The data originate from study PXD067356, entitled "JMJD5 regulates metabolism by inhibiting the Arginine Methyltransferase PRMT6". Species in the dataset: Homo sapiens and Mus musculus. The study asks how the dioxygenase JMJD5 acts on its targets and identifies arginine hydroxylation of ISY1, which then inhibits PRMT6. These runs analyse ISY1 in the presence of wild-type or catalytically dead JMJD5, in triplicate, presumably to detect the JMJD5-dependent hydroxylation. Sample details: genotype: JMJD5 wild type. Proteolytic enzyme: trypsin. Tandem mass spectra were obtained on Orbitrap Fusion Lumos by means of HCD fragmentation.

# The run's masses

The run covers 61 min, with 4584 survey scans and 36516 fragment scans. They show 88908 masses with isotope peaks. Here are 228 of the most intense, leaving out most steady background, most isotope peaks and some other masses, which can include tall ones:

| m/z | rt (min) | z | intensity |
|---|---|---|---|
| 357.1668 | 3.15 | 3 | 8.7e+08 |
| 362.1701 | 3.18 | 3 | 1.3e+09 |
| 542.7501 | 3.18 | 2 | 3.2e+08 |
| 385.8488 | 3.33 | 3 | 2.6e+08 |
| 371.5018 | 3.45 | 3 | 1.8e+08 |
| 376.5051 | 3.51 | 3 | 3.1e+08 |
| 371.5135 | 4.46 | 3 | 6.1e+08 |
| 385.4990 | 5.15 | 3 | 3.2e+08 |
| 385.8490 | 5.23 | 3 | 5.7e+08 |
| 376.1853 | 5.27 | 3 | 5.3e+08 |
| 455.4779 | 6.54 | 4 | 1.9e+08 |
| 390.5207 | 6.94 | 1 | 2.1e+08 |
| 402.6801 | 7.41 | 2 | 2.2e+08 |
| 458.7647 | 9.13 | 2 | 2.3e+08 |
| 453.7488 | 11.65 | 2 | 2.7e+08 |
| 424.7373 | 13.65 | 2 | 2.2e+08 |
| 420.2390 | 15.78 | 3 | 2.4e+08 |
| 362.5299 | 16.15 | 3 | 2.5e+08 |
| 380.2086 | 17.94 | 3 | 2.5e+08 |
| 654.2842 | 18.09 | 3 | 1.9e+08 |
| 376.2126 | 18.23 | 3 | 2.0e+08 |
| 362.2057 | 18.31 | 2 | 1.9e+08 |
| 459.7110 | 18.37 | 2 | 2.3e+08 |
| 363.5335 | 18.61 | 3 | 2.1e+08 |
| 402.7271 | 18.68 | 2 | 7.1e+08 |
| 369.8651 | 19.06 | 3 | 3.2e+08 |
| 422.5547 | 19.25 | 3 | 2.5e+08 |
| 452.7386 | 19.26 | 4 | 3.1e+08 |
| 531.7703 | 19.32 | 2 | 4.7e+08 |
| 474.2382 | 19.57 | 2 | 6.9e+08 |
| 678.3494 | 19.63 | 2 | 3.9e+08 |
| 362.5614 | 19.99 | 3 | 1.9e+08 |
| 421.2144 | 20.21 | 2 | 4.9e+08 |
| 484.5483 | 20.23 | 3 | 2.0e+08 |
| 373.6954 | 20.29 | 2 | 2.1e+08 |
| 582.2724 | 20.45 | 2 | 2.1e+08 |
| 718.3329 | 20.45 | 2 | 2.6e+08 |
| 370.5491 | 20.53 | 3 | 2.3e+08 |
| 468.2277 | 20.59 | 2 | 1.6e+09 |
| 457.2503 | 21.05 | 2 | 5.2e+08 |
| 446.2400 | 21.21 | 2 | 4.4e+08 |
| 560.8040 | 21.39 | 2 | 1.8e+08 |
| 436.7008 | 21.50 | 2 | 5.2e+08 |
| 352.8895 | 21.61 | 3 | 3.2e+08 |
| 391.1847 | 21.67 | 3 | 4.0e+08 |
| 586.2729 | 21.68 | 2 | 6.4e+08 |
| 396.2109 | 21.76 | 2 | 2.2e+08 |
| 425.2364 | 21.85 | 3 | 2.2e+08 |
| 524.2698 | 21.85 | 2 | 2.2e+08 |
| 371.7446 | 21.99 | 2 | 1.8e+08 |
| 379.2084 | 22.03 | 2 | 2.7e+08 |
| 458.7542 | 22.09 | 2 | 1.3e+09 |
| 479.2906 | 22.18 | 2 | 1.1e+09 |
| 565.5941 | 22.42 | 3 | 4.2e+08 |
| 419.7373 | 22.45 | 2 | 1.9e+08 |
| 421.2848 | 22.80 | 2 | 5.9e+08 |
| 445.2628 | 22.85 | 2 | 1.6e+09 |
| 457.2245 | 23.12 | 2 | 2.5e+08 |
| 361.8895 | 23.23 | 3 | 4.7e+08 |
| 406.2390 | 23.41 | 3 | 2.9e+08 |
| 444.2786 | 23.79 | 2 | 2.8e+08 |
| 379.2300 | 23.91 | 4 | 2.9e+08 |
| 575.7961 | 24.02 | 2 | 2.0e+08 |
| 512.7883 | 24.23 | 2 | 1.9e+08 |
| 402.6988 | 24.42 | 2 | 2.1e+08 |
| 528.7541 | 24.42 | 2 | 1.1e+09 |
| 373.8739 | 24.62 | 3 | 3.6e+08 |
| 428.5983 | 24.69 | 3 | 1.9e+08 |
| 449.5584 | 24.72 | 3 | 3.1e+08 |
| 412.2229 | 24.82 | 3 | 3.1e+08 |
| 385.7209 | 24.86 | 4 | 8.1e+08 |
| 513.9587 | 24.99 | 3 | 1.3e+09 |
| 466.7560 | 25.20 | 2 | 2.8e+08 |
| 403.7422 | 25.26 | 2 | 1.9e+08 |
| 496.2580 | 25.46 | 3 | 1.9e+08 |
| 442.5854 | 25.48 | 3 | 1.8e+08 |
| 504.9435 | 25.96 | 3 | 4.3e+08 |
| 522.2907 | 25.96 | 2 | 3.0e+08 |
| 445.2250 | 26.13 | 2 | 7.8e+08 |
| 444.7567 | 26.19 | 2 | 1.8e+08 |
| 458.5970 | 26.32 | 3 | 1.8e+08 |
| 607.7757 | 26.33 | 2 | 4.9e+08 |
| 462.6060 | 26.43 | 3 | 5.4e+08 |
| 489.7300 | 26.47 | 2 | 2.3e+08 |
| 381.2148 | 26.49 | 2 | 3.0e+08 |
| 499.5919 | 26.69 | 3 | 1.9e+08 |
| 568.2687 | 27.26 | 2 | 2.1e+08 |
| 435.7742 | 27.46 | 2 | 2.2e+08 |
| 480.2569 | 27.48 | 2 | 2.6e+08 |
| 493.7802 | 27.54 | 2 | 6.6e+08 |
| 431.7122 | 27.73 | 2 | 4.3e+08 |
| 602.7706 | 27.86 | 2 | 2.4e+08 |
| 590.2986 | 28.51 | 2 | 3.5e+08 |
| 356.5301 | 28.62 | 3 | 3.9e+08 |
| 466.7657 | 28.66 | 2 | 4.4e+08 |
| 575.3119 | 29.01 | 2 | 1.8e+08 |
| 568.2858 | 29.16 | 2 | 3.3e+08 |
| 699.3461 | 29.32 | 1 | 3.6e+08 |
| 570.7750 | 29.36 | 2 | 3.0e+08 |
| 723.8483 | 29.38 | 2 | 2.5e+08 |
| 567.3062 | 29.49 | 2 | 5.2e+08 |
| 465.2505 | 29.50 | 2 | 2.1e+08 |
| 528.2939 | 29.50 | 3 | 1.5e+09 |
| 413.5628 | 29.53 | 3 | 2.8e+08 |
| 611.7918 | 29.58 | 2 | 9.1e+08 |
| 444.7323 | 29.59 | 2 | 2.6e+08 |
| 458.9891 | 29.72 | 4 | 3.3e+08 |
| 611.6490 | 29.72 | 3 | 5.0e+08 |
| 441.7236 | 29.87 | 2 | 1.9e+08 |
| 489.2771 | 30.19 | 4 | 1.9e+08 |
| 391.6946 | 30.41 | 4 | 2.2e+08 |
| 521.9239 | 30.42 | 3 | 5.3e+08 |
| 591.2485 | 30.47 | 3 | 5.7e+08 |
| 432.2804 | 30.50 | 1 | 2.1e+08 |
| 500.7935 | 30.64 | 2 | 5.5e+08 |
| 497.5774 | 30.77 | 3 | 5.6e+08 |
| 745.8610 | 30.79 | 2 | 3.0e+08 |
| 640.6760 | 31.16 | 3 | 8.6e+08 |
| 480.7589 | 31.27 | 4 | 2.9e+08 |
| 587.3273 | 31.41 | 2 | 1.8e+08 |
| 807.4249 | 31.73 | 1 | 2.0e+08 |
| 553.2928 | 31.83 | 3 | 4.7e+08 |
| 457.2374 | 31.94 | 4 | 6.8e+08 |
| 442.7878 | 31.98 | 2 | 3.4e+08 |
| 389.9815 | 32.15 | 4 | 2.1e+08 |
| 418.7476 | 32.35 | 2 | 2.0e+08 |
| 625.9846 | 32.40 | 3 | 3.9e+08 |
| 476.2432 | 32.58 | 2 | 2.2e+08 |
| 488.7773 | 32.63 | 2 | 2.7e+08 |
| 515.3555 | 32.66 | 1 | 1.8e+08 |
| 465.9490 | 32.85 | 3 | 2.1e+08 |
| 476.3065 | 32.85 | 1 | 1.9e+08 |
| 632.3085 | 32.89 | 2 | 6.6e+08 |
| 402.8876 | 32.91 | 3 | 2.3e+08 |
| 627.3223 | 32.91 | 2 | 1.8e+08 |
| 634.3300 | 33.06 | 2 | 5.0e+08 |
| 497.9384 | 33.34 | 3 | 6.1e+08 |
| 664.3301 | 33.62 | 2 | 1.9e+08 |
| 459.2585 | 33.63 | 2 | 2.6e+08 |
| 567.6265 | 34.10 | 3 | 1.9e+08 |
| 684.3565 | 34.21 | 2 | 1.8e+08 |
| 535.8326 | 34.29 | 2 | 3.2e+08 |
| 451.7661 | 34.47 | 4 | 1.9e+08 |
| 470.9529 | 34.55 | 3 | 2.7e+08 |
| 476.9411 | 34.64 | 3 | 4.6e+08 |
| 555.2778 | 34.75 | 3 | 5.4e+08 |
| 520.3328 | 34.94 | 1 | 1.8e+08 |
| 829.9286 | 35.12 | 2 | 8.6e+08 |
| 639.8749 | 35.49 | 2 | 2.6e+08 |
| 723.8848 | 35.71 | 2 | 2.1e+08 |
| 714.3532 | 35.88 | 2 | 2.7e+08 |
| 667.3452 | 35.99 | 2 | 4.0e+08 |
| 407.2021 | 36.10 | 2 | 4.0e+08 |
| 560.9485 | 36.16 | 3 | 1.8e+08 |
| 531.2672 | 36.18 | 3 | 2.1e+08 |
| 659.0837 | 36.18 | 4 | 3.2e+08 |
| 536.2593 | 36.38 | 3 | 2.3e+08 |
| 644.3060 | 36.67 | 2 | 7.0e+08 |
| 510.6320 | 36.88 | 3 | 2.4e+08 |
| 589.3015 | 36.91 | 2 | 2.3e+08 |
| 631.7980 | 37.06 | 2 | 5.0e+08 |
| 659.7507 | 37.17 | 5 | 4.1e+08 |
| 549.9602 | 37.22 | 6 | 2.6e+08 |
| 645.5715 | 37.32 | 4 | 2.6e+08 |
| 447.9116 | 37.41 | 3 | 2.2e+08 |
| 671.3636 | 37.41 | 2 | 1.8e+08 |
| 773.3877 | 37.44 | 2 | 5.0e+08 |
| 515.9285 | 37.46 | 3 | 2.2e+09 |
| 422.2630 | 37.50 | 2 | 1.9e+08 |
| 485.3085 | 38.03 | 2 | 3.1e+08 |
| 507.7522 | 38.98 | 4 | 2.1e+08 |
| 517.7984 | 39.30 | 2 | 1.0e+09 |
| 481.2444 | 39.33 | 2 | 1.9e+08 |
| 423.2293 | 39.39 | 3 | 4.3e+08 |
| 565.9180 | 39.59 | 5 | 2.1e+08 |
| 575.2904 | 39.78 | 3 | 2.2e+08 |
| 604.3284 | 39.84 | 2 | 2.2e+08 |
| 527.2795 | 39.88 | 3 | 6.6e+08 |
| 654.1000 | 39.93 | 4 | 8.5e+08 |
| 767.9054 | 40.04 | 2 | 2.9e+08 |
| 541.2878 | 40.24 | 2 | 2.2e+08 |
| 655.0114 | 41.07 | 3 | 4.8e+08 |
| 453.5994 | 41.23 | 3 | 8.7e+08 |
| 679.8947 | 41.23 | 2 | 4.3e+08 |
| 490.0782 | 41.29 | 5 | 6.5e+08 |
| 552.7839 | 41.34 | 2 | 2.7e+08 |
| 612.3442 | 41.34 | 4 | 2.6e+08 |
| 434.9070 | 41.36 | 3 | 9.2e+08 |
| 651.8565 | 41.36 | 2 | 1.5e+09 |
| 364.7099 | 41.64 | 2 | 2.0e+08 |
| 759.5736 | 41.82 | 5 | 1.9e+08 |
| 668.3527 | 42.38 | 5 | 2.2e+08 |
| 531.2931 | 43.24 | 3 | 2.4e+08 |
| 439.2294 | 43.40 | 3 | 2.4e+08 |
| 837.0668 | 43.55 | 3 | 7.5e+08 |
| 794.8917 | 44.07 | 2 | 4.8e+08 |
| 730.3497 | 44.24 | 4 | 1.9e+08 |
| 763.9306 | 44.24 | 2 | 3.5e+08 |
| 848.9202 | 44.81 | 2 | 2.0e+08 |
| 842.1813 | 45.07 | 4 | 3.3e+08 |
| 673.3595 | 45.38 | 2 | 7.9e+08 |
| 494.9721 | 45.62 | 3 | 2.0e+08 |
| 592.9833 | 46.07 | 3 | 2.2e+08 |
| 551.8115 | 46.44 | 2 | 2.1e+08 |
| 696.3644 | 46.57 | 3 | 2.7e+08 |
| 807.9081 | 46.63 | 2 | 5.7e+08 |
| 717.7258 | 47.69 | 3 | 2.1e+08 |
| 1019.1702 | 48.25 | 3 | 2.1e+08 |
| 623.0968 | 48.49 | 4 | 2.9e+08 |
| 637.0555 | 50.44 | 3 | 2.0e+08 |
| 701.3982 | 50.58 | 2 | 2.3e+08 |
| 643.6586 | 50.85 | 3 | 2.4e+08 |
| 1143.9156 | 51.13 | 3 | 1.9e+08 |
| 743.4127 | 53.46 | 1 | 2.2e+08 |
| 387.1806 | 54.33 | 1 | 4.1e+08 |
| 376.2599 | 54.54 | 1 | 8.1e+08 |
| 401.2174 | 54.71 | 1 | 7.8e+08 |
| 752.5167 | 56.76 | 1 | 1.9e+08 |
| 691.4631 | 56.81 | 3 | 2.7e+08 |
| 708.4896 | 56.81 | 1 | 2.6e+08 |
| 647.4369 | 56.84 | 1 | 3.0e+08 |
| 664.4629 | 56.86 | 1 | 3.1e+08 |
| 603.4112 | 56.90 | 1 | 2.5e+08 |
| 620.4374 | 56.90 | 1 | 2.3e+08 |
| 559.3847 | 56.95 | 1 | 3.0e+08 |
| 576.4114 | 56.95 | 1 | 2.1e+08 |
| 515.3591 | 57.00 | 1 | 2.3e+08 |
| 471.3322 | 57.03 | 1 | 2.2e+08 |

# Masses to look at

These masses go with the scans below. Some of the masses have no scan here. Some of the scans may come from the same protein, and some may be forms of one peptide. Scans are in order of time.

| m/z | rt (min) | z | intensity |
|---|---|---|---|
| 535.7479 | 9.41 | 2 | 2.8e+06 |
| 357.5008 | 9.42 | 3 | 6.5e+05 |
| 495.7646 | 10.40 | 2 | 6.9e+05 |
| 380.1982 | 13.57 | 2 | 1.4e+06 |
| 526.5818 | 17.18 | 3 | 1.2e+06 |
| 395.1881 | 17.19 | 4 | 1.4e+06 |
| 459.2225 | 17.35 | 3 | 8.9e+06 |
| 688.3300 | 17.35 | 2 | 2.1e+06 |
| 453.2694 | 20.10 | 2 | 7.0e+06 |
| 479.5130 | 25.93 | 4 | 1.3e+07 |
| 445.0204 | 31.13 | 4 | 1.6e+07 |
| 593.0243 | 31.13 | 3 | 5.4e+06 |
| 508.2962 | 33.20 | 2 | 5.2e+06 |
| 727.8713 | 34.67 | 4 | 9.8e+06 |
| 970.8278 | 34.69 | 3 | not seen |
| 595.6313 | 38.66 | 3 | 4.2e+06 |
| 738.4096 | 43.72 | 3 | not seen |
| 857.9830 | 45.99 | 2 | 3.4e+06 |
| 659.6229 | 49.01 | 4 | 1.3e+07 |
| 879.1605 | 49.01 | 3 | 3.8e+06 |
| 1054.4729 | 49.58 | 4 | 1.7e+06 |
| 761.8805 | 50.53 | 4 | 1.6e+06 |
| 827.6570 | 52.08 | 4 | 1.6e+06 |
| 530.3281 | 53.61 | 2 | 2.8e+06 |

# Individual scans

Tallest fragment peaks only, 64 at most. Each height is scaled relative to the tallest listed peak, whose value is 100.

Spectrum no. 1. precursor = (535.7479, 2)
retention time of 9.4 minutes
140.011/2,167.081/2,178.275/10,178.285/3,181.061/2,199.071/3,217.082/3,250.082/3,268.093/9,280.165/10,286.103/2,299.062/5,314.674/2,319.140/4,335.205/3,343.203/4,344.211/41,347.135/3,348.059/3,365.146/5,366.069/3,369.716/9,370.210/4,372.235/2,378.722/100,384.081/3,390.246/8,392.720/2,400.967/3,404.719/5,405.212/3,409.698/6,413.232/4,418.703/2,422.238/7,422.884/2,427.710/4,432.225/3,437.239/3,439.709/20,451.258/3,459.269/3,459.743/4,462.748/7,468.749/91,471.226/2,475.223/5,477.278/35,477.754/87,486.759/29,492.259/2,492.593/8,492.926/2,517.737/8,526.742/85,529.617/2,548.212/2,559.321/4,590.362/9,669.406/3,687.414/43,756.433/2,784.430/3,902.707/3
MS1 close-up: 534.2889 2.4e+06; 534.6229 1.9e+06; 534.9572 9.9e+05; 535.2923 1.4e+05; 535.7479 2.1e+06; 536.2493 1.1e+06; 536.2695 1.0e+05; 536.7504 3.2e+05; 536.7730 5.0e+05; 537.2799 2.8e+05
Fragment ions:
* 378.722 = y_7-H3PO4++
* 526.742 = parent-H2O++
* 687.414 = y_6
* 344.211 = y_6++
* 477.278 = y_4
* 486.759 = parent-H3PO4++
* 590.362 = y_5
* 390.246 = y_3
* 422.238 = y_8-H3PO4++
* 427.710 = y_7++
* 366.069 = b_3-H2O
* 384.081 = b_3
* 335.205 = y_6-H2O++
* 217.082 = b_2
* 199.071 = b_2-H2O
* 459.269 = y_4-H2O
* 669.406 = y_6-H2O
* 756.433 = y_7-H3PO4
* 418.703 = y_7-H2O++
* 286.103 = b_3-H3PO4
* 372.235 = y_3-H2O
* 471.226 = y_8++
Candidate: ESS[Phospho]PLSSRK
Confidence in the match: secure, 99%
From: Phosphatidate phosphatase LPIN1 (LPIN1, Q14693)

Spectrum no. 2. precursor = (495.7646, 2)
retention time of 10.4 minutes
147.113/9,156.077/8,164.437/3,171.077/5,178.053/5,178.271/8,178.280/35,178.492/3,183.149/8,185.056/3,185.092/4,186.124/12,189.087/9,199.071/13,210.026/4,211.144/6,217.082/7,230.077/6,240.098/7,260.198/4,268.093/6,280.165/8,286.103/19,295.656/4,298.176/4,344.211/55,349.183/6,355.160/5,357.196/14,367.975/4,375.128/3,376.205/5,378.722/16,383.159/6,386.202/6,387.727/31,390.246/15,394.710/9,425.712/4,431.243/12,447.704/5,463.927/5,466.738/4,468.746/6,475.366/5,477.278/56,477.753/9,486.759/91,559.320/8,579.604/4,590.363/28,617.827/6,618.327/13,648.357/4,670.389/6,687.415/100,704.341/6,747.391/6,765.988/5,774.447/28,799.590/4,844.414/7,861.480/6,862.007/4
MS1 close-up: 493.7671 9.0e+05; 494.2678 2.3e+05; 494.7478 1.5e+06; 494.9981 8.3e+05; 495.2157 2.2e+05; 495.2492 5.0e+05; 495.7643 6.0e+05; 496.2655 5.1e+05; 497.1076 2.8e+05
Compared with scan 1, this peptide measures about 79.97 Da lighter. The peaks in common include scan 1's b_2, y_3, y_4, y_5, y_6 and y_6++. Shifted by that mass, divided by the ion's charge: scan 1's y_7++ to 387.727, y_8++ to 431.243.
Fragment ions:
* 687.415 = y_6
* 486.759 = parent-H2O++
* 477.278 = y_4
* 344.211 = y_6++
* 387.727 = y_7++
* 590.363 = y_5
* 774.447 = y_7
* 286.103 = b_3-H2O
* 378.722 = y_7-H2O++
* 390.246 = y_3
* 199.071 = b_2-H2O
* 431.243 = y_8++
* 189.087 = a_2
* 147.113 = y_1
* 280.165 = SPL-H2O internal
* 183.149 = PL-CO internal
* 217.082 = b_2
* 844.414 = b_8
* 383.159 = b_4-H2O
* 861.480 = y_8
* 211.144 = PL internal
* 670.389 = y_6-NH3
* 298.176 = SPL internal
* 185.092 = SP internal
Candidate: ESSPLSSRK
Confidence in the match: secure, 99%
From: Phosphatidate phosphatase LPIN1 (LPIN1, Q14693)

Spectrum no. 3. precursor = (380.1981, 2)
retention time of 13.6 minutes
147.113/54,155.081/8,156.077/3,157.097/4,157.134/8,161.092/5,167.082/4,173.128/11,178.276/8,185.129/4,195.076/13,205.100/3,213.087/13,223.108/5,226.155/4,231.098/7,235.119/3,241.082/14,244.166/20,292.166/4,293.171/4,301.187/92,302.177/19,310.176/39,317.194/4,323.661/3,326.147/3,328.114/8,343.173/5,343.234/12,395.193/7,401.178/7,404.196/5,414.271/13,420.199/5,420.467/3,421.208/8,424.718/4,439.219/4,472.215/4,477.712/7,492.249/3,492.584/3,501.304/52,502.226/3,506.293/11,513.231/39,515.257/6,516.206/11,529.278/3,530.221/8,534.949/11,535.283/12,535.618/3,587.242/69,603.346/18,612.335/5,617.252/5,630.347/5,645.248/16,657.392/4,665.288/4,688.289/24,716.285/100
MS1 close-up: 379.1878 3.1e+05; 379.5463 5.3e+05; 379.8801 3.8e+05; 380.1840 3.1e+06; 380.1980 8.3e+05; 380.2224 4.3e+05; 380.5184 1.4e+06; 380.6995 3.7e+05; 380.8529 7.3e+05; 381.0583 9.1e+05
Fragment ions:
* 301.187 = y_3
* 147.113 = y_1
* 501.304 = y_5
* 244.166 = y_2
* 241.082 = b_2-H2O
* 414.271 = y_4
* 328.114 = b_3-H2O
* 231.098 = a_2
* 630.347 = y_6
* 612.335 = y_6-H2O
* 226.155 = y_2-H2O
Candidate: EESLGPK
Confidence in the match: secure, 99%
From: Exosome complex component RRP42 (EXOSC7, Q15024)

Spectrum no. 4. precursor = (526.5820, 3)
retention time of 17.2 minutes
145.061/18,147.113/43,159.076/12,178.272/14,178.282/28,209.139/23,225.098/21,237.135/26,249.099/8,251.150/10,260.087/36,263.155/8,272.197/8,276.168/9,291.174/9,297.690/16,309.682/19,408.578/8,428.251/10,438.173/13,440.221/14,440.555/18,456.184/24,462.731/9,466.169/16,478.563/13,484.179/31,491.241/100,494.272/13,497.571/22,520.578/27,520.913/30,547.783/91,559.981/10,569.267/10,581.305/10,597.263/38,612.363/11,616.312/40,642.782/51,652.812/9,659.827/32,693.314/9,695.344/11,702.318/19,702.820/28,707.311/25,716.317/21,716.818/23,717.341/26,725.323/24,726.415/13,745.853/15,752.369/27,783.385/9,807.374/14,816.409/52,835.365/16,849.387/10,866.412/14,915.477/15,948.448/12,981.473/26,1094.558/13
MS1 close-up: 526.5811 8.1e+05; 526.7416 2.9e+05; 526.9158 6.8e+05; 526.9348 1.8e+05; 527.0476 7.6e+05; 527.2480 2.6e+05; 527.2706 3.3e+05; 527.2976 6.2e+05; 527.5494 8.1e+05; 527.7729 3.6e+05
Fragment ions:
* 491.241 = y_10++
* 547.783 = y_11++
* 642.782 = b_14++
* 147.113 = y_1
* 616.312 = y_12++
* 597.263 = b_6
* 260.087 = b_3
* 659.827 = y_13++
* 484.179 = b_5
* 520.913 = parent-H2O+++ 13C
* 520.578 = parent-H2O+++
* 717.341 = y_14++
* 981.473 = y_10
* 707.311 = b_15-H2O++
* 456.184 = a_5
* 716.818 = b_15++ 13C
* 497.571 = y_15+++
* 716.317 = b_15++
* 225.098 = SH internal
* 440.555 = y_13+++ 13C
* 145.061 = b_2
* 466.169 = b_5-H2O
* 745.853 = y_15++
* 440.221 = y_13+++
* 1094.558 = y_11
* 478.563 = y_14+++
* 251.150 = HL internal
* 569.267 = a_6
* 462.731 = y_9++
Candidate: SGDSHLGGGSREGSFK
Confidence in the match: secure, 99%
From: Integrator complex subunit 13 (INTS13, Q9NVM9)

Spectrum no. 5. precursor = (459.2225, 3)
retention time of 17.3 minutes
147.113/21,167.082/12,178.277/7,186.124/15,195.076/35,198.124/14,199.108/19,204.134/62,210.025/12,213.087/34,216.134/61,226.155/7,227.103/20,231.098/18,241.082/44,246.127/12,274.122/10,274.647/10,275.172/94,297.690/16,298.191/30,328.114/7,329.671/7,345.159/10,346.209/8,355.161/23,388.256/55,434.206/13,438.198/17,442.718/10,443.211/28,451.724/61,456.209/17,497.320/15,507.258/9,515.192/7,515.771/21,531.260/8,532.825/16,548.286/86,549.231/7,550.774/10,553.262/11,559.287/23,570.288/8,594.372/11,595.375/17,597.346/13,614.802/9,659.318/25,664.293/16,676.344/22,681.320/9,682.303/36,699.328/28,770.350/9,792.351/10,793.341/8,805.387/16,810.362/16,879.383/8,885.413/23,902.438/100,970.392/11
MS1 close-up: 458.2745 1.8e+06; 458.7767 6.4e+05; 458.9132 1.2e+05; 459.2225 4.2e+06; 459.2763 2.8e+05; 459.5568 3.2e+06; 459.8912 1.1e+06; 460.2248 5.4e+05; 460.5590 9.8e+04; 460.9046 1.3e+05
Fragment ions:
* 902.438 = y_8
* 275.172 = y_3
* 548.286 = y_5
* 204.134 = y_2
* 216.134 = SK internal
* 451.724 = y_8++
* 388.256 = y_4
* 241.082 = b_2-H2O
* 682.303 = b_6-H2O
* 443.211 = y_8-NH3++
* 659.318 = y_6-NH3
* 885.413 = y_8-NH3
* 355.161 = PEQ internal
* 559.287 = y_10++
* 676.344 = y_6
* 147.113 = y_1
* 515.771 = y_9++
* 227.103 = PE internal
* 199.108 = PE-CO internal
* 231.098 = a_2
* 456.209 = b_4-H2O
* 810.362 = b_7-H2O
* 805.387 = y_7
* 186.124 = y_2-H2O
* 198.124 = SK-H2O internal
* 246.127 = C[Carbamidomethyl]L-CO internal
* 970.392 = b_8-H2O
* 553.262 = b_5-H2O
* 550.774 = y_10-NH3++
* 345.159 = C[Carbamidomethyl]LA internal
* 274.122 = C[Carbamidomethyl]L internal
* 274.647 = y_5++
* 442.718 = y_8-H2O++
* 614.802 = y_11-H2O++
* 507.258 = y_9-NH3++
* 531.260 = y_5-NH3
* 515.192 = PEQC[Carbamidomethyl] internal
* 226.155 = KP internal
* 328.114 = b_3-H2O
Candidate: EESKPEQC[Carbamidomethyl]LAGK
Confidence in the match: secure, 99%
From: Phosphatidate phosphatase LPIN1 (LPIN1, Q14693)

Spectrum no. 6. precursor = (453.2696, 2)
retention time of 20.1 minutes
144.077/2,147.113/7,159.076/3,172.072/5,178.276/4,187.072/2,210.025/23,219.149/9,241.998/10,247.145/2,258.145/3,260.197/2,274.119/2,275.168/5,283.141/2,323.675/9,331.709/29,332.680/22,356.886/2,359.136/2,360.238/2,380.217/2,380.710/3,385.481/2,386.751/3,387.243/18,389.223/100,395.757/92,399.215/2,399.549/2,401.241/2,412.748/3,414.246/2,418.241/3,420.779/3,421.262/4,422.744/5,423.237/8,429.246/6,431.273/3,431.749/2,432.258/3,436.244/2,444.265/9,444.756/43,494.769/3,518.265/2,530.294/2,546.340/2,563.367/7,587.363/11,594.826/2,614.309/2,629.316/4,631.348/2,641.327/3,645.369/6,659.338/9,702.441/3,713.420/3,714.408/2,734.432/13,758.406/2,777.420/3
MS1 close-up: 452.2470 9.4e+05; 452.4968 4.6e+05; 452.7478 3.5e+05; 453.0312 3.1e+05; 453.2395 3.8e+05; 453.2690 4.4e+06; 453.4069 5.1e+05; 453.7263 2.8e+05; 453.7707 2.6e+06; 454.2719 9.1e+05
Fragment ions:
* 395.757 = y_6++
* 444.756 = parent-NH3++
* 387.243 = y_6-NH3++
* 444.265 = parent-H2O++
* 323.675 = b_5++
* 147.113 = y_1
* 563.367 = y_4
* 629.316 = b_5-NH3
* 159.076 = a_2
* 702.441 = y_5-NH3
* 187.072 = b_2
* 546.340 = y_4-NH3
* 360.238 = y_5++
* 260.197 = y_2
* 380.217 = b_6++
Candidate: DARFRIK
Confidence in the match: secure, 98%
From: Polymerase delta-interacting protein 3 (POLDIP3, Q9BY77)

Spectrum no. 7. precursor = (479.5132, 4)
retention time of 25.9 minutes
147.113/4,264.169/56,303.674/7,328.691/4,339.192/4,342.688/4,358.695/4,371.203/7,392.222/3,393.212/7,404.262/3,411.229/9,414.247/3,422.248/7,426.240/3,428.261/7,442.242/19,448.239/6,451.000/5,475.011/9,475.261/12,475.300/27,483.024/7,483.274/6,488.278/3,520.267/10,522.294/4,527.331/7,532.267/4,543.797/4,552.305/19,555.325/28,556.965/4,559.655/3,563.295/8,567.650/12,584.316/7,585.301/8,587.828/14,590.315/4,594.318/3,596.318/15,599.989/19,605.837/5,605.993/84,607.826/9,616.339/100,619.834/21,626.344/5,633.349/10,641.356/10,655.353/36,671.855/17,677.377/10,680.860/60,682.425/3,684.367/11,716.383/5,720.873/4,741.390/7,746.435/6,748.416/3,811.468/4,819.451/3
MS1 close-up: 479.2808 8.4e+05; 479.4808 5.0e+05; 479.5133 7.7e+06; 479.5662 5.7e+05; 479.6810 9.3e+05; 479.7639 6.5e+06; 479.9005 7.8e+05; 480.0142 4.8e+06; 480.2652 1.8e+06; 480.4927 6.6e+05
Fragment ions: no ion series assigned
Candidate: unassigned

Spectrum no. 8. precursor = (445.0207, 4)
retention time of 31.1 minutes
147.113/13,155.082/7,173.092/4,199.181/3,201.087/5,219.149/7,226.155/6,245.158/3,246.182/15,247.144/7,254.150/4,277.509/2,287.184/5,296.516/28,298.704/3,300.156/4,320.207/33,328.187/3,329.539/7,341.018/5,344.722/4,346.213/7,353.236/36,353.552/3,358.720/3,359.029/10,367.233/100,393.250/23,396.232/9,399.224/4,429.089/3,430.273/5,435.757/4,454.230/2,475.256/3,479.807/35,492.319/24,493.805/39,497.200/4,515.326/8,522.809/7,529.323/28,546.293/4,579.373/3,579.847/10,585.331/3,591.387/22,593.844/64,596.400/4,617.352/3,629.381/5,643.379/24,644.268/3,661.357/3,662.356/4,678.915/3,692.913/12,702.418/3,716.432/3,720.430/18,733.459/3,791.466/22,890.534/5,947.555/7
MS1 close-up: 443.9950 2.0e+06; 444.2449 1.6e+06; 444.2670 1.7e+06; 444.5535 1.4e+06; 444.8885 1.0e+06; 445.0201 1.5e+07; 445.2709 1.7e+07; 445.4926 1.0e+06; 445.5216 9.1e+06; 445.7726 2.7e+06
Fragment ions:
* 367.233 = b_6++
* 593.844 = b_11++
* 493.805 = b_9++
* 296.516 = b_8+++
* 529.323 = b_10++
* 643.379 = b_12++
* 492.319 = y_4
* 393.250 = y_3
* 591.387 = y_5
* 791.466 = y_7
* 720.430 = y_6
* 246.182 = y_2
* 147.113 = y_1
* 692.913 = b_13++
* 522.809 = y_10++
* 346.213 = VVF internal
* 247.144 = VF internal
* 947.555 = y_9
* 329.539 = b_9+++
* 219.149 = VF-CO internal
* 155.082 = PG internal
* 201.087 = AE internal
* 890.534 = y_8
* 300.156 = VAE internal
* 254.150 = PGV internal
* 596.400 = b_5
* 399.224 = VAEV internal
* 435.757 = b_8-NH3++
* 173.092 = AE-CO internal
* 702.418 = y_6-H2O
* 328.187 = EVV internal
* 245.158 = b_6+++
* 475.256 = EVVF internal
* 358.720 = b_6-NH3++
* 733.459 = b_6
* 585.331 = b_11-NH3++
* 579.373 = b_5-NH3
* 298.704 = b_5++
* 716.432 = b_6-NH3
* 277.509 = b_7+++
* 454.230 = PGVAE internal
Candidate: RARLVHPGVAEVVFVK
Confidence in the match: secure, 99%
From: Polymerase delta-interacting protein 3 (POLDIP3, Q9BY77)

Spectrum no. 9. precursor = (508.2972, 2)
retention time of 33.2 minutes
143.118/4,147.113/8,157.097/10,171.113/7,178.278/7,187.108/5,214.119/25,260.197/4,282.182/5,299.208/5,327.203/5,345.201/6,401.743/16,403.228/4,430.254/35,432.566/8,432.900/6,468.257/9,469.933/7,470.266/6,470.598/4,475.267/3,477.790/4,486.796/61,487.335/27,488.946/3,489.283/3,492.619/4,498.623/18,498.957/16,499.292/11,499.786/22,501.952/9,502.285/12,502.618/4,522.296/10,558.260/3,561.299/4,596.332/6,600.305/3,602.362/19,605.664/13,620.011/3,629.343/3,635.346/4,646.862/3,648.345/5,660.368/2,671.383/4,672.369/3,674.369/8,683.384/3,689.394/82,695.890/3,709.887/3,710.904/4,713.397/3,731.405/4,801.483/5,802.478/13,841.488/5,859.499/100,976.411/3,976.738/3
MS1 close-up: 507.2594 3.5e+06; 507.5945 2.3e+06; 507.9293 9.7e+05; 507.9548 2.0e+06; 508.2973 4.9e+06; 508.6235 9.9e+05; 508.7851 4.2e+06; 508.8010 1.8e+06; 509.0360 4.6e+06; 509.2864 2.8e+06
Fragment ions:
* 859.499 = y_8
* 689.394 = y_6
* 430.254 = y_8++
* 487.335 = y_4
* 214.119 = b_2
* 499.786 = parent-NH3++
* 602.362 = y_5
* 401.743 = y_7++
* 802.478 = y_7
* 499.292 = parent-H2O++
* 157.097 = b_1
* 147.113 = y_1
* 171.113 = GL internal
* 345.201 = y_6++
* 299.208 = a_3
* 327.203 = b_3
* 841.488 = y_8-H2O
* 143.118 = GL-CO internal
* 671.383 = y_6-H2O
* 260.197 = y_2
* 672.369 = y_6-NH3
* 600.305 = b_6
Candidate: [Carbamyl]-IGLSDARLK
Confidence in the match: probable, 85%
Close rivals: something unlisted, outside chance, 15%
From: Polymerase delta-interacting protein 3 (POLDIP3, Q9BY77)

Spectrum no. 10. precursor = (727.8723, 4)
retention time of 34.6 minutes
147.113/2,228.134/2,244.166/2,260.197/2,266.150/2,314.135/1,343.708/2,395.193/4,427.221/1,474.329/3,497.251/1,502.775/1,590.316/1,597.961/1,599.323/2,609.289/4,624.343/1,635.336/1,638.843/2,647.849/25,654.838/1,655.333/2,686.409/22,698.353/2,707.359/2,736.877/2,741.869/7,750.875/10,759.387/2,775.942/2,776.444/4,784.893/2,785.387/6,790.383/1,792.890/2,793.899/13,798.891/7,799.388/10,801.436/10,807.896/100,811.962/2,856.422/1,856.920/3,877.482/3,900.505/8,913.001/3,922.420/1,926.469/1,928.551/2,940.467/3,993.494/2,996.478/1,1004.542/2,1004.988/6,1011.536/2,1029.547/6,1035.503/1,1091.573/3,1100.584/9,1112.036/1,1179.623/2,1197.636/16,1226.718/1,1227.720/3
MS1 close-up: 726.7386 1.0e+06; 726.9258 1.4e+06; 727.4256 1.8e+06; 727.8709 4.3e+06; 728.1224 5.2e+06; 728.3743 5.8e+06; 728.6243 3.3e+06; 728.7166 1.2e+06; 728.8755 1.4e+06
Fragment ions:
* 807.896 = b_15++
* 647.849 = y_12++
* 686.409 = y_6
* 1197.636 = y_11
* 799.388 = b_15-NH3++
* 750.875 = b_14++
* 801.436 = y_7
* 1100.584 = y_10
* 900.505 = y_8
* 798.891 = b_15-H2O++
* 741.869 = b_14-H2O++
* 1029.547 = y_9
* 1004.988 = b_19++
* 609.289 = PPAEVD internal
* 395.193 = PPAE internal
* 474.329 = y_4
* 940.467 = b_18++
* 599.323 = y_11++
* 638.843 = y_12-H2O++
* 260.197 = y_2
* 266.150 = PPA internal
* 707.359 = b_13++
* 1011.536 = y_9-H2O
* 343.708 = y_6++
* 1179.623 = y_11-H2O
* 698.353 = b_13-H2O++
* 655.333 = b_12-NH3++
* 147.113 = y_1
* 856.422 = b_16++
* 654.838 = b_12-H2O++
* 590.316 = y_11-H2O++
* 996.478 = b_19-NH3++
* 314.135 = PDT internal
* 1112.036 = b_21++
* 427.221 = SELP internal
Candidate: ESELPRRVNSASSSNPPAEVDPDTILK
Confidence in the match: probable, 90%
From: Polymerase delta-interacting protein 3 (POLDIP3, Q9BY77)

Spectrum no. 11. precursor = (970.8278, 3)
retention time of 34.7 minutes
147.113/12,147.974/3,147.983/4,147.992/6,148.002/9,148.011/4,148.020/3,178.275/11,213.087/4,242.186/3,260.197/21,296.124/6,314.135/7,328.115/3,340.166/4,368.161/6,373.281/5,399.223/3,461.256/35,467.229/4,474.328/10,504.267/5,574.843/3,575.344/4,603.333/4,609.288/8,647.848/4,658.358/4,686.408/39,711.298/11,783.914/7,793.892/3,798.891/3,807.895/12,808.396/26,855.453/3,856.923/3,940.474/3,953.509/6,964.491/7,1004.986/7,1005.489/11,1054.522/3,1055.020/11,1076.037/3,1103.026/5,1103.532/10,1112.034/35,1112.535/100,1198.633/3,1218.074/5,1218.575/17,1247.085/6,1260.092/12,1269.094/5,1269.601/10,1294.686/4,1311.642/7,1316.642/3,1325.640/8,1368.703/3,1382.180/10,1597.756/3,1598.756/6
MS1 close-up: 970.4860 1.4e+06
Fragment ions:
* 1112.535 = b_21++ 13C
* 686.408 = y_6
* 1112.034 = b_21++
* 808.396 = b_15++ 13C
* 260.197 = y_2
* 1218.575 = b_23++ 13C
* 807.895 = b_15++
* 147.113 = y_1
* 1260.092 = b_24-NH3++
* 1005.489 = b_19++ 13C
* 1055.020 = b_20++ 13C
* 1103.532 = b_21-NH3++
* 474.328 = y_4
* 609.288 = PPAEVD internal
* 314.135 = PDT internal
* 1004.986 = b_19++
* 964.491 = parent-NH3+++
* 1598.756 = b_15-NH3 13C
* 296.124 = PDT-H2O internal
* 1218.074 = b_23++
* 1103.026 = b_21-H2O++
* 373.281 = y_3
* 1294.686 = y_12
* 647.848 = y_12++
* 1597.756 = b_15-NH3
* 940.474 = b_18++
* 798.891 = b_15-H2O++
* 242.186 = y_2-H2O
* 328.115 = b_3-H2O
* 1054.522 = b_20++
Candidate: ESELPRRVNSASSSNPPAEVDPDTILK via the M+2 peak
Confidence in the match: probable, 85%
Close rivals: something unlisted, outside chance, 15%
From: Polymerase delta-interacting protein 3 (POLDIP3, Q9BY77)

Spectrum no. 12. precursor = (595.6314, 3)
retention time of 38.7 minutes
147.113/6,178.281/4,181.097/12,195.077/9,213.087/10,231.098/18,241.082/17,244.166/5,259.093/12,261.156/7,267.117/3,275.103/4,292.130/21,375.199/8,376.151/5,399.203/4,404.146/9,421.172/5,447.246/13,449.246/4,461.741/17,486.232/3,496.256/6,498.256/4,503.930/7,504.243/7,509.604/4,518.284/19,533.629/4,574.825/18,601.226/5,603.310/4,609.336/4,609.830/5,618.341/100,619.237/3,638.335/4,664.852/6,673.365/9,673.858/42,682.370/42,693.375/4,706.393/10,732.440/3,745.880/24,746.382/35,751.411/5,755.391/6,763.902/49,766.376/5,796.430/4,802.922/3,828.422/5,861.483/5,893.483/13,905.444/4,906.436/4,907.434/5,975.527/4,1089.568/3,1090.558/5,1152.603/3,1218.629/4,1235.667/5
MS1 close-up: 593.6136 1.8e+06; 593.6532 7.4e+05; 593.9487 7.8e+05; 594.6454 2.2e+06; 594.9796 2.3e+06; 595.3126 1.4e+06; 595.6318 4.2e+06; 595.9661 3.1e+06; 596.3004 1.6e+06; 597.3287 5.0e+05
Fragment ions:
* 618.341 = y_10++
* 763.902 = y_12++
* 673.858 = y_11-NH3++
* 682.370 = y_11++
* 292.130 = YQ internal
* 518.284 = y_8++
* 574.825 = y_9++
* 231.098 = a_2
* 241.082 = b_2-H2O
* 461.741 = y_7++
* 259.093 = b_2
* 404.146 = b_3-H2O
* 673.365 = y_11-H2O++
* 375.199 = y_3
* 504.243 = y_4
* 261.156 = y_2
* 755.391 = y_12-NH3++
* 147.113 = y_1
* 421.172 = EYQ internal
* 609.830 = y_10-NH3++
* 766.376 = y_6
* 828.422 = y_13++
* 1235.667 = y_10
* 609.336 = y_10-H2O++
* 509.604 = y_12+++
* 905.444 = y_7-NH3
* 603.310 = y_5
* 486.232 = y_4-H2O
* 619.237 = b_5-H2O
Candidate: EEYQSLIRYVENNK
Confidence in the match: secure, 99%
From: Ubiquitin-fold modifier-conjugating enzyme 1 (UFC1, Q9Y3C8)

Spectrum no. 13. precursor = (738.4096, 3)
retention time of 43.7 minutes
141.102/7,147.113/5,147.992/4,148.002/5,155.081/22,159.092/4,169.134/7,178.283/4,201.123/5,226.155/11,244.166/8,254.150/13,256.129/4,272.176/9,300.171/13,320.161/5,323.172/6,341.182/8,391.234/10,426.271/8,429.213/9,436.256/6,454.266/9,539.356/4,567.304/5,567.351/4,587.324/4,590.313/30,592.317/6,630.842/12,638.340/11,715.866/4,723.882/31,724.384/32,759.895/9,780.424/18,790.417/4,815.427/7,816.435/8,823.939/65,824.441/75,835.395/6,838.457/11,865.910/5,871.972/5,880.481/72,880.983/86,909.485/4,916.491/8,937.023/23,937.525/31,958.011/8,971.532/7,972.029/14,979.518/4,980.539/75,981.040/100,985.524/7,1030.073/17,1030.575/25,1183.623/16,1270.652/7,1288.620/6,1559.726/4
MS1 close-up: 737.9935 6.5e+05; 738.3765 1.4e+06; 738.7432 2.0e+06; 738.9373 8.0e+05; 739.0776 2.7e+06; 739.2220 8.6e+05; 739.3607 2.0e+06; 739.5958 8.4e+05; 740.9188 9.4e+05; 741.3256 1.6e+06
Fragment ions:
* 981.040 = y_17++ 13C
* 880.983 = y_15++ 13C
* 824.441 = y_14++ 13C
* 980.539 = y_17++
* 880.481 = y_15++
* 823.939 = y_14++
* 724.384 = y_12++ 13C
* 937.525 = y_16++ 13C
* 723.882 = y_12++
* 1030.575 = y_18++ 13C
* 937.023 = y_16++
* 155.081 = b_2
* 780.424 = y_13++
* 1030.073 = y_18++
* 972.029 = y_17-NH3++
* 254.150 = b_3
* 630.842 = y_11++
* 226.155 = a_3
* 454.266 = b_5
* 341.182 = b_4
* 426.271 = a_5
* 815.427 = y_14-NH3++
* 971.532 = y_17-H2O++
* 436.256 = b_5-H2O
* 323.172 = b_4-H2O
* 871.972 = y_15-NH3++
* 201.123 = SL internal
* 147.113 = y_1
* 790.417 = y_7
* 567.351 = b_6
* 539.356 = a_6
* 587.324 = y_10++
* 159.092 = imm W
Candidate: GPVSLLSLWSNRINTANSRK
Confidence in the match: secure, 99%
From: Integrator complex subunit 13 (INTS13, Q9NVM9)
Likely co-fragmented peptide: LWEVQC[Carbamidomethyl]ESPTFTVAWHPK, charge 3, m/z 739.03; its peaks: y_2 244.166, b_2 300.171, b_3 429.213, y_4 567.304, y_5 638.340, y_7 838.457, y_8 985.524, y_10 1183.623, y_11 1270.652, y_13 1559.726

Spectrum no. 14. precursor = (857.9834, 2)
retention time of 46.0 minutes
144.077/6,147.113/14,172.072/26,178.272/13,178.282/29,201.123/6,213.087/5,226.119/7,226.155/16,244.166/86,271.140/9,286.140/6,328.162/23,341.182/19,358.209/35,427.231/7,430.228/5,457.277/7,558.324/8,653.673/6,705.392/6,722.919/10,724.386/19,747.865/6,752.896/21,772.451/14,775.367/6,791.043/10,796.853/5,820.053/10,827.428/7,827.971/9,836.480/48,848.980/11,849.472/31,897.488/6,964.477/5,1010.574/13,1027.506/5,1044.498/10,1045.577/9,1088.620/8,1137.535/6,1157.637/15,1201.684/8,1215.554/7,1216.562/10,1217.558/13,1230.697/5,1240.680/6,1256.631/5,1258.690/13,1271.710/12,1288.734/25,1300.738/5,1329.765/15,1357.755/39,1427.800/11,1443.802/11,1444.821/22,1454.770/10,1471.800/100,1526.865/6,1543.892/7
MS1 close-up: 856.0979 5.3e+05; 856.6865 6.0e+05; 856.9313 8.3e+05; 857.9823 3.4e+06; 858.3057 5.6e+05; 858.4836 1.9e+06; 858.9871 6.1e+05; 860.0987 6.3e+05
Fragment ions:
* 1471.800 = b_13
* 244.166 = y_2
* 1357.755 = b_12
* 358.209 = y_3
* 849.472 = parent-NH3++
* 172.072 = b_1
* 1288.734 = y_11
* 328.162 = b_3
* 1444.821 = y_13
* 341.182 = y_3-NH3
* 226.155 = y_2-H2O
* 1329.765 = a_12
* 1157.637 = b_10
* 772.451 = y_14++
* 147.113 = y_1
* 1010.574 = b_9
* 1258.690 = b_11
* 1271.710 = y_11-NH3
* 848.980 = parent-H2O++
* 1443.802 = a_13
* 1427.800 = y_13-NH3
* 1454.770 = b_13-NH3
* 722.919 = y_13++
* 271.140 = b_2
* 1088.620 = y_9
* 558.324 = y_5
* 457.277 = y_4
* 1543.892 = y_14
* 427.231 = b_4
* 897.488 = b_8
* 1240.680 = b_11-H2O
* 201.123 = SL internal
* 705.392 = y_6
* 144.077 = a_1
* 1526.865 = y_14-NH3
* 1230.697 = a_11
Candidate: [Carbamyl]-QVGVSLNRIFTVNPK
Confidence in the match: probable, 90%
From: Phosphatidate phosphatase LPIN1 (LPIN1, Q14693)

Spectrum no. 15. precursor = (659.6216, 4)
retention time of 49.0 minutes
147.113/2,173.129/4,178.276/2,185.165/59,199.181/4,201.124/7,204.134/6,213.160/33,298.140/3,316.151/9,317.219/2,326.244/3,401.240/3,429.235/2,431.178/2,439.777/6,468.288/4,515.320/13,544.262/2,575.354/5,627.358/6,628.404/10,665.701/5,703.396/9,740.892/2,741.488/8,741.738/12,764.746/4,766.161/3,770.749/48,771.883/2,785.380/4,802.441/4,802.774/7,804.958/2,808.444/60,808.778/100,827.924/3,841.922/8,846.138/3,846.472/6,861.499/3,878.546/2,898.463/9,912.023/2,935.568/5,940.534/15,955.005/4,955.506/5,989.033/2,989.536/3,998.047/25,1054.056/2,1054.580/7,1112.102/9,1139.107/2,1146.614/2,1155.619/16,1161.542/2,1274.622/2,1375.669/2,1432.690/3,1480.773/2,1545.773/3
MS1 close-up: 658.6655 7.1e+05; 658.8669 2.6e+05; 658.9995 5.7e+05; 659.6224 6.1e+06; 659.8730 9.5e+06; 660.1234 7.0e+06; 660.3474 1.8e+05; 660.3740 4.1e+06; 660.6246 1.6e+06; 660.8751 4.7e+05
Fragment ions:
* 808.778 = y_23+++ 13C
* 808.444 = y_23+++
* 185.165 = a_2
* 770.749 = y_22+++
* 213.160 = b_2
* 998.047 = y_19++
* 1155.619 = y_22++
* 940.534 = y_18++
* 515.320 = y_5
* 741.738 = y_21+++
* 628.404 = y_6
* 703.396 = y_20+++
* 1112.102 = y_21++
* 316.151 = ISD internal
* 741.488 = y_7
* 201.124 = y_4-NH3++
* 627.358 = y_18+++
* 204.134 = y_2
* 846.472 = y_24+++ 13C
* 439.777 = y_8++
* 575.354 = y_11++
* 935.568 = y_9
* 665.701 = y_19+++
* 468.288 = y_9++
* 401.240 = y_4-NH3
* 846.138 = y_24+++
* 861.499 = y_16++
* 326.244 = b_3
* 298.140 = ISD-H2O internal
* 989.536 = y_19-NH3++
* 147.113 = y_1
* 804.958 = y_15++
* 317.219 = y_3
* 878.546 = y_8
* 431.178 = SDID internal
* 1146.614 = y_22-H2O++
* 912.023 = y_17++
* 429.235 = IISD internal
Candidate: VIISDIDGTITRSDTLGHILPTLGK
Confidence in the match: secure, 99%
From: Phosphatidate phosphatase LPIN1 (LPIN1, Q14693)

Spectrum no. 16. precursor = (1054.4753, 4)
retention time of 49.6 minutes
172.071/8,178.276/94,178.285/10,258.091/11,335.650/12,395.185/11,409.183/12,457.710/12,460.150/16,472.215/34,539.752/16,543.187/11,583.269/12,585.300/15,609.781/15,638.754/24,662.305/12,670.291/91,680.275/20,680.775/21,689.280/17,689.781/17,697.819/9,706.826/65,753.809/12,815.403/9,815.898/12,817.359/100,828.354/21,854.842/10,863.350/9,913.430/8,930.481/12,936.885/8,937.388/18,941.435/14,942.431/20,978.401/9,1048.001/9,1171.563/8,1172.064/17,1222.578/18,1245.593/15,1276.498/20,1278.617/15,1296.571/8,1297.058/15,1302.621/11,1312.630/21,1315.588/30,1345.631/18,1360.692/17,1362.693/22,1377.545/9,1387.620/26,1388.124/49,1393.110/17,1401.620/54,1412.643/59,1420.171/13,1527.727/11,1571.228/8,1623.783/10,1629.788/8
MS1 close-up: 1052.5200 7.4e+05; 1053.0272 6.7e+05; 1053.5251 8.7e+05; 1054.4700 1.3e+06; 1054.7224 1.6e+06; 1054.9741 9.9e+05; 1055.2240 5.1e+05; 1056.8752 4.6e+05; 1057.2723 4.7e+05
Fragment ions:
* 817.359 = b_7
* 670.291 = b_6
* 706.826 = y_13++
* 1412.643 = y_13
* 1401.620 = b_23++
* 472.215 = y_5
* 1315.588 = y_12
* 638.754 = b_11++
* 680.775 = b_12-H2O++ 13C
* 680.275 = b_12-H2O++
* 942.431 = y_9
* 1276.498 = b_11
* 1345.631 = y_23++
* 937.388 = b_16++ 13C
* 689.781 = b_12++ 13C
* 1393.110 = b_23-NH3++
* 689.280 = b_12++
* 1172.064 = y_20++ 13C
* 460.150 = PC[Carbamidomethyl]SD internal
* 585.300 = y_6
* 335.650 = b_6++
* 753.809 = b_13-H2O++
* 457.710 = b_8++
* 409.183 = b_7++
* 258.091 = PC[Carbamidomethyl] internal
* 854.842 = b_15-NH3++
* 863.350 = b_15++
* 1377.545 = b_12
* 978.401 = b_17-H2O++
* 697.819 = y_13-H2O++
* 1171.563 = y_20++
* 936.885 = b_16++
Candidate: RSHSSDFPC[Carbamidomethyl]SDTFSNFTFWREPLPPFENQDIHSASA via the M+1 peak
Confidence in the match: probable, 90%
From: Phosphatidate phosphatase LPIN1 (LPIN1, Q14693)

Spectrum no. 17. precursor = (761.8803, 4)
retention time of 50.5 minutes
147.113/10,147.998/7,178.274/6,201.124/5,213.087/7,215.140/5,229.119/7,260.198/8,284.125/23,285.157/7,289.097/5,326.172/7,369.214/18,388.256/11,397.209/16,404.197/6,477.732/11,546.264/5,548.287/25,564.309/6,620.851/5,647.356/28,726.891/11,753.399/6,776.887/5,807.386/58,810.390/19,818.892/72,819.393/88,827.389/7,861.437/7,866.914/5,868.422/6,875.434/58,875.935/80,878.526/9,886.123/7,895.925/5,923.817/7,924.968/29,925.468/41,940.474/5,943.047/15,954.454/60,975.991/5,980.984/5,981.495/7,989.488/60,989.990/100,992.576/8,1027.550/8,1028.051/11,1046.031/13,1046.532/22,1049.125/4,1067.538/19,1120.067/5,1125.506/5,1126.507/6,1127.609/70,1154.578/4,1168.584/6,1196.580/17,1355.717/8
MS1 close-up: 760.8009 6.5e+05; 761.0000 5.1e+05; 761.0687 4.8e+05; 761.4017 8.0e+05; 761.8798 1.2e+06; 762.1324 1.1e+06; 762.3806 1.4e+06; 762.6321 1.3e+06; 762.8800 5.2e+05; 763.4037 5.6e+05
Fragment ions:
* 989.990 = b_17++ 13C
* 819.393 = b_14++ 13C
* 875.935 = b_15++ 13C
* 818.892 = b_14++
* 954.454 = y_8
* 989.488 = b_17++
* 807.386 = y_7
* 875.434 = b_15++
* 925.468 = b_16++ 13C
* 924.968 = b_16++
* 647.356 = y_6
* 548.287 = y_5
* 1046.532 = b_18++ 13C
* 810.390 = b_7
* 1067.538 = y_9
* 1196.580 = y_10
* 1046.031 = b_18++
* 388.256 = y_4
* 477.732 = y_8++
* 147.113 = y_1
* 260.198 = y_2
* 229.119 = DI internal
* 404.197 = y_7++
* 546.264 = b_14+++
* 201.124 = TV internal
* 289.097 = C[Carbamidomethyl]GA internal
* 980.984 = b_17-NH3++
* 866.914 = b_15-NH3++
Candidate: MTVNNLHPRVTEEDIVELFC[Carbamidomethyl]VC[Carbamidomethyl]GALK
Confidence in the match: probable, 90%
From: Polymerase delta-interacting protein 3 (POLDIP3, Q9BY77)

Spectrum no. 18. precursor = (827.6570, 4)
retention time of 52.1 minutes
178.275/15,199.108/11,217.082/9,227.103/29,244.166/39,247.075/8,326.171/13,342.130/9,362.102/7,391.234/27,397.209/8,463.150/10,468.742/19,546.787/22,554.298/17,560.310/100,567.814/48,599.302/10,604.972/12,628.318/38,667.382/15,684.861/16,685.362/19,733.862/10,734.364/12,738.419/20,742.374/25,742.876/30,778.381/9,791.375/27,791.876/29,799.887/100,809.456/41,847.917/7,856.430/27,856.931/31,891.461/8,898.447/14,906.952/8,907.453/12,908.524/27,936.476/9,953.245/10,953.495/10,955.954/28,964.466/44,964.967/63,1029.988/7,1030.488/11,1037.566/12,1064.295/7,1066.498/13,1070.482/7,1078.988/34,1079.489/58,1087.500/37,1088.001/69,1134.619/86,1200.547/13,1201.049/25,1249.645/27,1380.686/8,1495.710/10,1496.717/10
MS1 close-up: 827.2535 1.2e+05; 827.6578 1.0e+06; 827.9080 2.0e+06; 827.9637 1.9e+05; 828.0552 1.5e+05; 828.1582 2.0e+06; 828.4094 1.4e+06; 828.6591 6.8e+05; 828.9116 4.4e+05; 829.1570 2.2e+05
Fragment ions: no ion series assigned
Candidate: unidentified

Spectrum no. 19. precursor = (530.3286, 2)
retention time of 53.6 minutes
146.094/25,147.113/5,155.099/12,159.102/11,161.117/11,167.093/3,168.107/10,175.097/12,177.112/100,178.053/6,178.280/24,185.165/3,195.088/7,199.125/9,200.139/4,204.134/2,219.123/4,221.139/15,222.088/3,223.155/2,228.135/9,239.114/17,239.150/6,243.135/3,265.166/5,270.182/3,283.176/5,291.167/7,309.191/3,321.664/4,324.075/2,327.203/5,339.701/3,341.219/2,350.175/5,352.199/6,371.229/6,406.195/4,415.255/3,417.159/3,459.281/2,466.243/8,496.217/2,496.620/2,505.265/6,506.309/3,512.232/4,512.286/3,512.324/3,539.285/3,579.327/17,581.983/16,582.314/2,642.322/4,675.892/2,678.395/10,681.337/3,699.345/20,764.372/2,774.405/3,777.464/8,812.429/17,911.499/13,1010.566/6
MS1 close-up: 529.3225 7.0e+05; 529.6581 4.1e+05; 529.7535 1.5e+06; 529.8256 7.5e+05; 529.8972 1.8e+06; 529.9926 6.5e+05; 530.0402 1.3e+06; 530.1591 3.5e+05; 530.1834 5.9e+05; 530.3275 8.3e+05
Fragment ions: no ion series assigned
Candidate: unassigned

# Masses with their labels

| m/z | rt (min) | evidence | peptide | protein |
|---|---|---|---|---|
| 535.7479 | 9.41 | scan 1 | ESS[Phospho]PLSSRK | LPIN1 |
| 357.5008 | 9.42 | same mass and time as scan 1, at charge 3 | ESS[Phospho]PLSSRK | LPIN1 |
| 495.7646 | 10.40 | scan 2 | ESSPLSSRK | LPIN1 |
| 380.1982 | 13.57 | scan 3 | EESLGPK | EXOSC7 |
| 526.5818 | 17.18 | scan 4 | SGDSHLGGGSREGSFK | INTS13 |
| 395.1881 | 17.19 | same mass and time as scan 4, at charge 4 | SGDSHLGGGSREGSFK | INTS13 |
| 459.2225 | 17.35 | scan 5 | EESKPEQC[Carbamidomethyl]LAGK | LPIN1 |
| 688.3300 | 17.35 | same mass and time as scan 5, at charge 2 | EESKPEQC[Carbamidomethyl]LAGK | LPIN1 |
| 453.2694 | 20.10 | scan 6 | DARFRIK | POLDIP3 |
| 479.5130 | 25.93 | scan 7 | unknown | - |
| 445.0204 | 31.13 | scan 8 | RARLVHPGVAEVVFVK | POLDIP3 |
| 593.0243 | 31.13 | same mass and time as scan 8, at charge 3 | RARLVHPGVAEVVFVK | POLDIP3 |
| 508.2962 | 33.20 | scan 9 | [Carbamyl]-IGLSDARLK | POLDIP3 |
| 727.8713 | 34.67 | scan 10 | ESELPRRVNSASSSNPPAEVDPDTILK | POLDIP3 |
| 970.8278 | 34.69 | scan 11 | ESELPRRVNSASSSNPPAEVDPDTILK via the M+2 peak | POLDIP3 |
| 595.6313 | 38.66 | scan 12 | EEYQSLIRYVENNK | UFC1 |
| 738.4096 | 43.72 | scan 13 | GPVSLLSLWSNRINTANSRK | INTS13 |
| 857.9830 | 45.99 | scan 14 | [Carbamyl]-QVGVSLNRIFTVNPK | LPIN1 |
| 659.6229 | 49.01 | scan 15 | VIISDIDGTITRSDTLGHILPTLGK | LPIN1 |
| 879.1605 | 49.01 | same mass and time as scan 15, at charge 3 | VIISDIDGTITRSDTLGHILPTLGK | LPIN1 |
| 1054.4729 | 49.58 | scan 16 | RSHSSDFPC[Carbamidomethyl]SDTFSNFTFWREPLPPFENQDIHSASA via the M+1 peak | LPIN1 |
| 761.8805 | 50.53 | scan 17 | MTVNNLHPRVTEEDIVELFC[Carbamidomethyl]VC[Carbamidomethyl]GALK | POLDIP3 |
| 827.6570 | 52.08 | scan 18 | unknown | - |
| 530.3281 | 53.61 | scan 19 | unknown | - |

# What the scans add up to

- Scans 1, 2, 5, 14, 15 and 16: 5 peptides of Phosphatidate phosphatase LPIN1 (LPIN1, Q14693). These scans cover residues 292-300, 566-577, 674-698, 810-824 and 855-890 of its 890 residues.
- Scans 4 and 13: 2 peptides of Integrator complex subunit 13 (INTS13, Q9NVM9). These scans cover residues 296-311 and 649-668 of its 706 residues.
- Scans 6, 8, 9, 10, 11 and 17: 5 peptides of Polymerase delta-interacting protein 3 (POLDIP3, Q9BY77). These scans cover residues 60-68, 82-88, 282-323 and 374-400 of its 421 residues.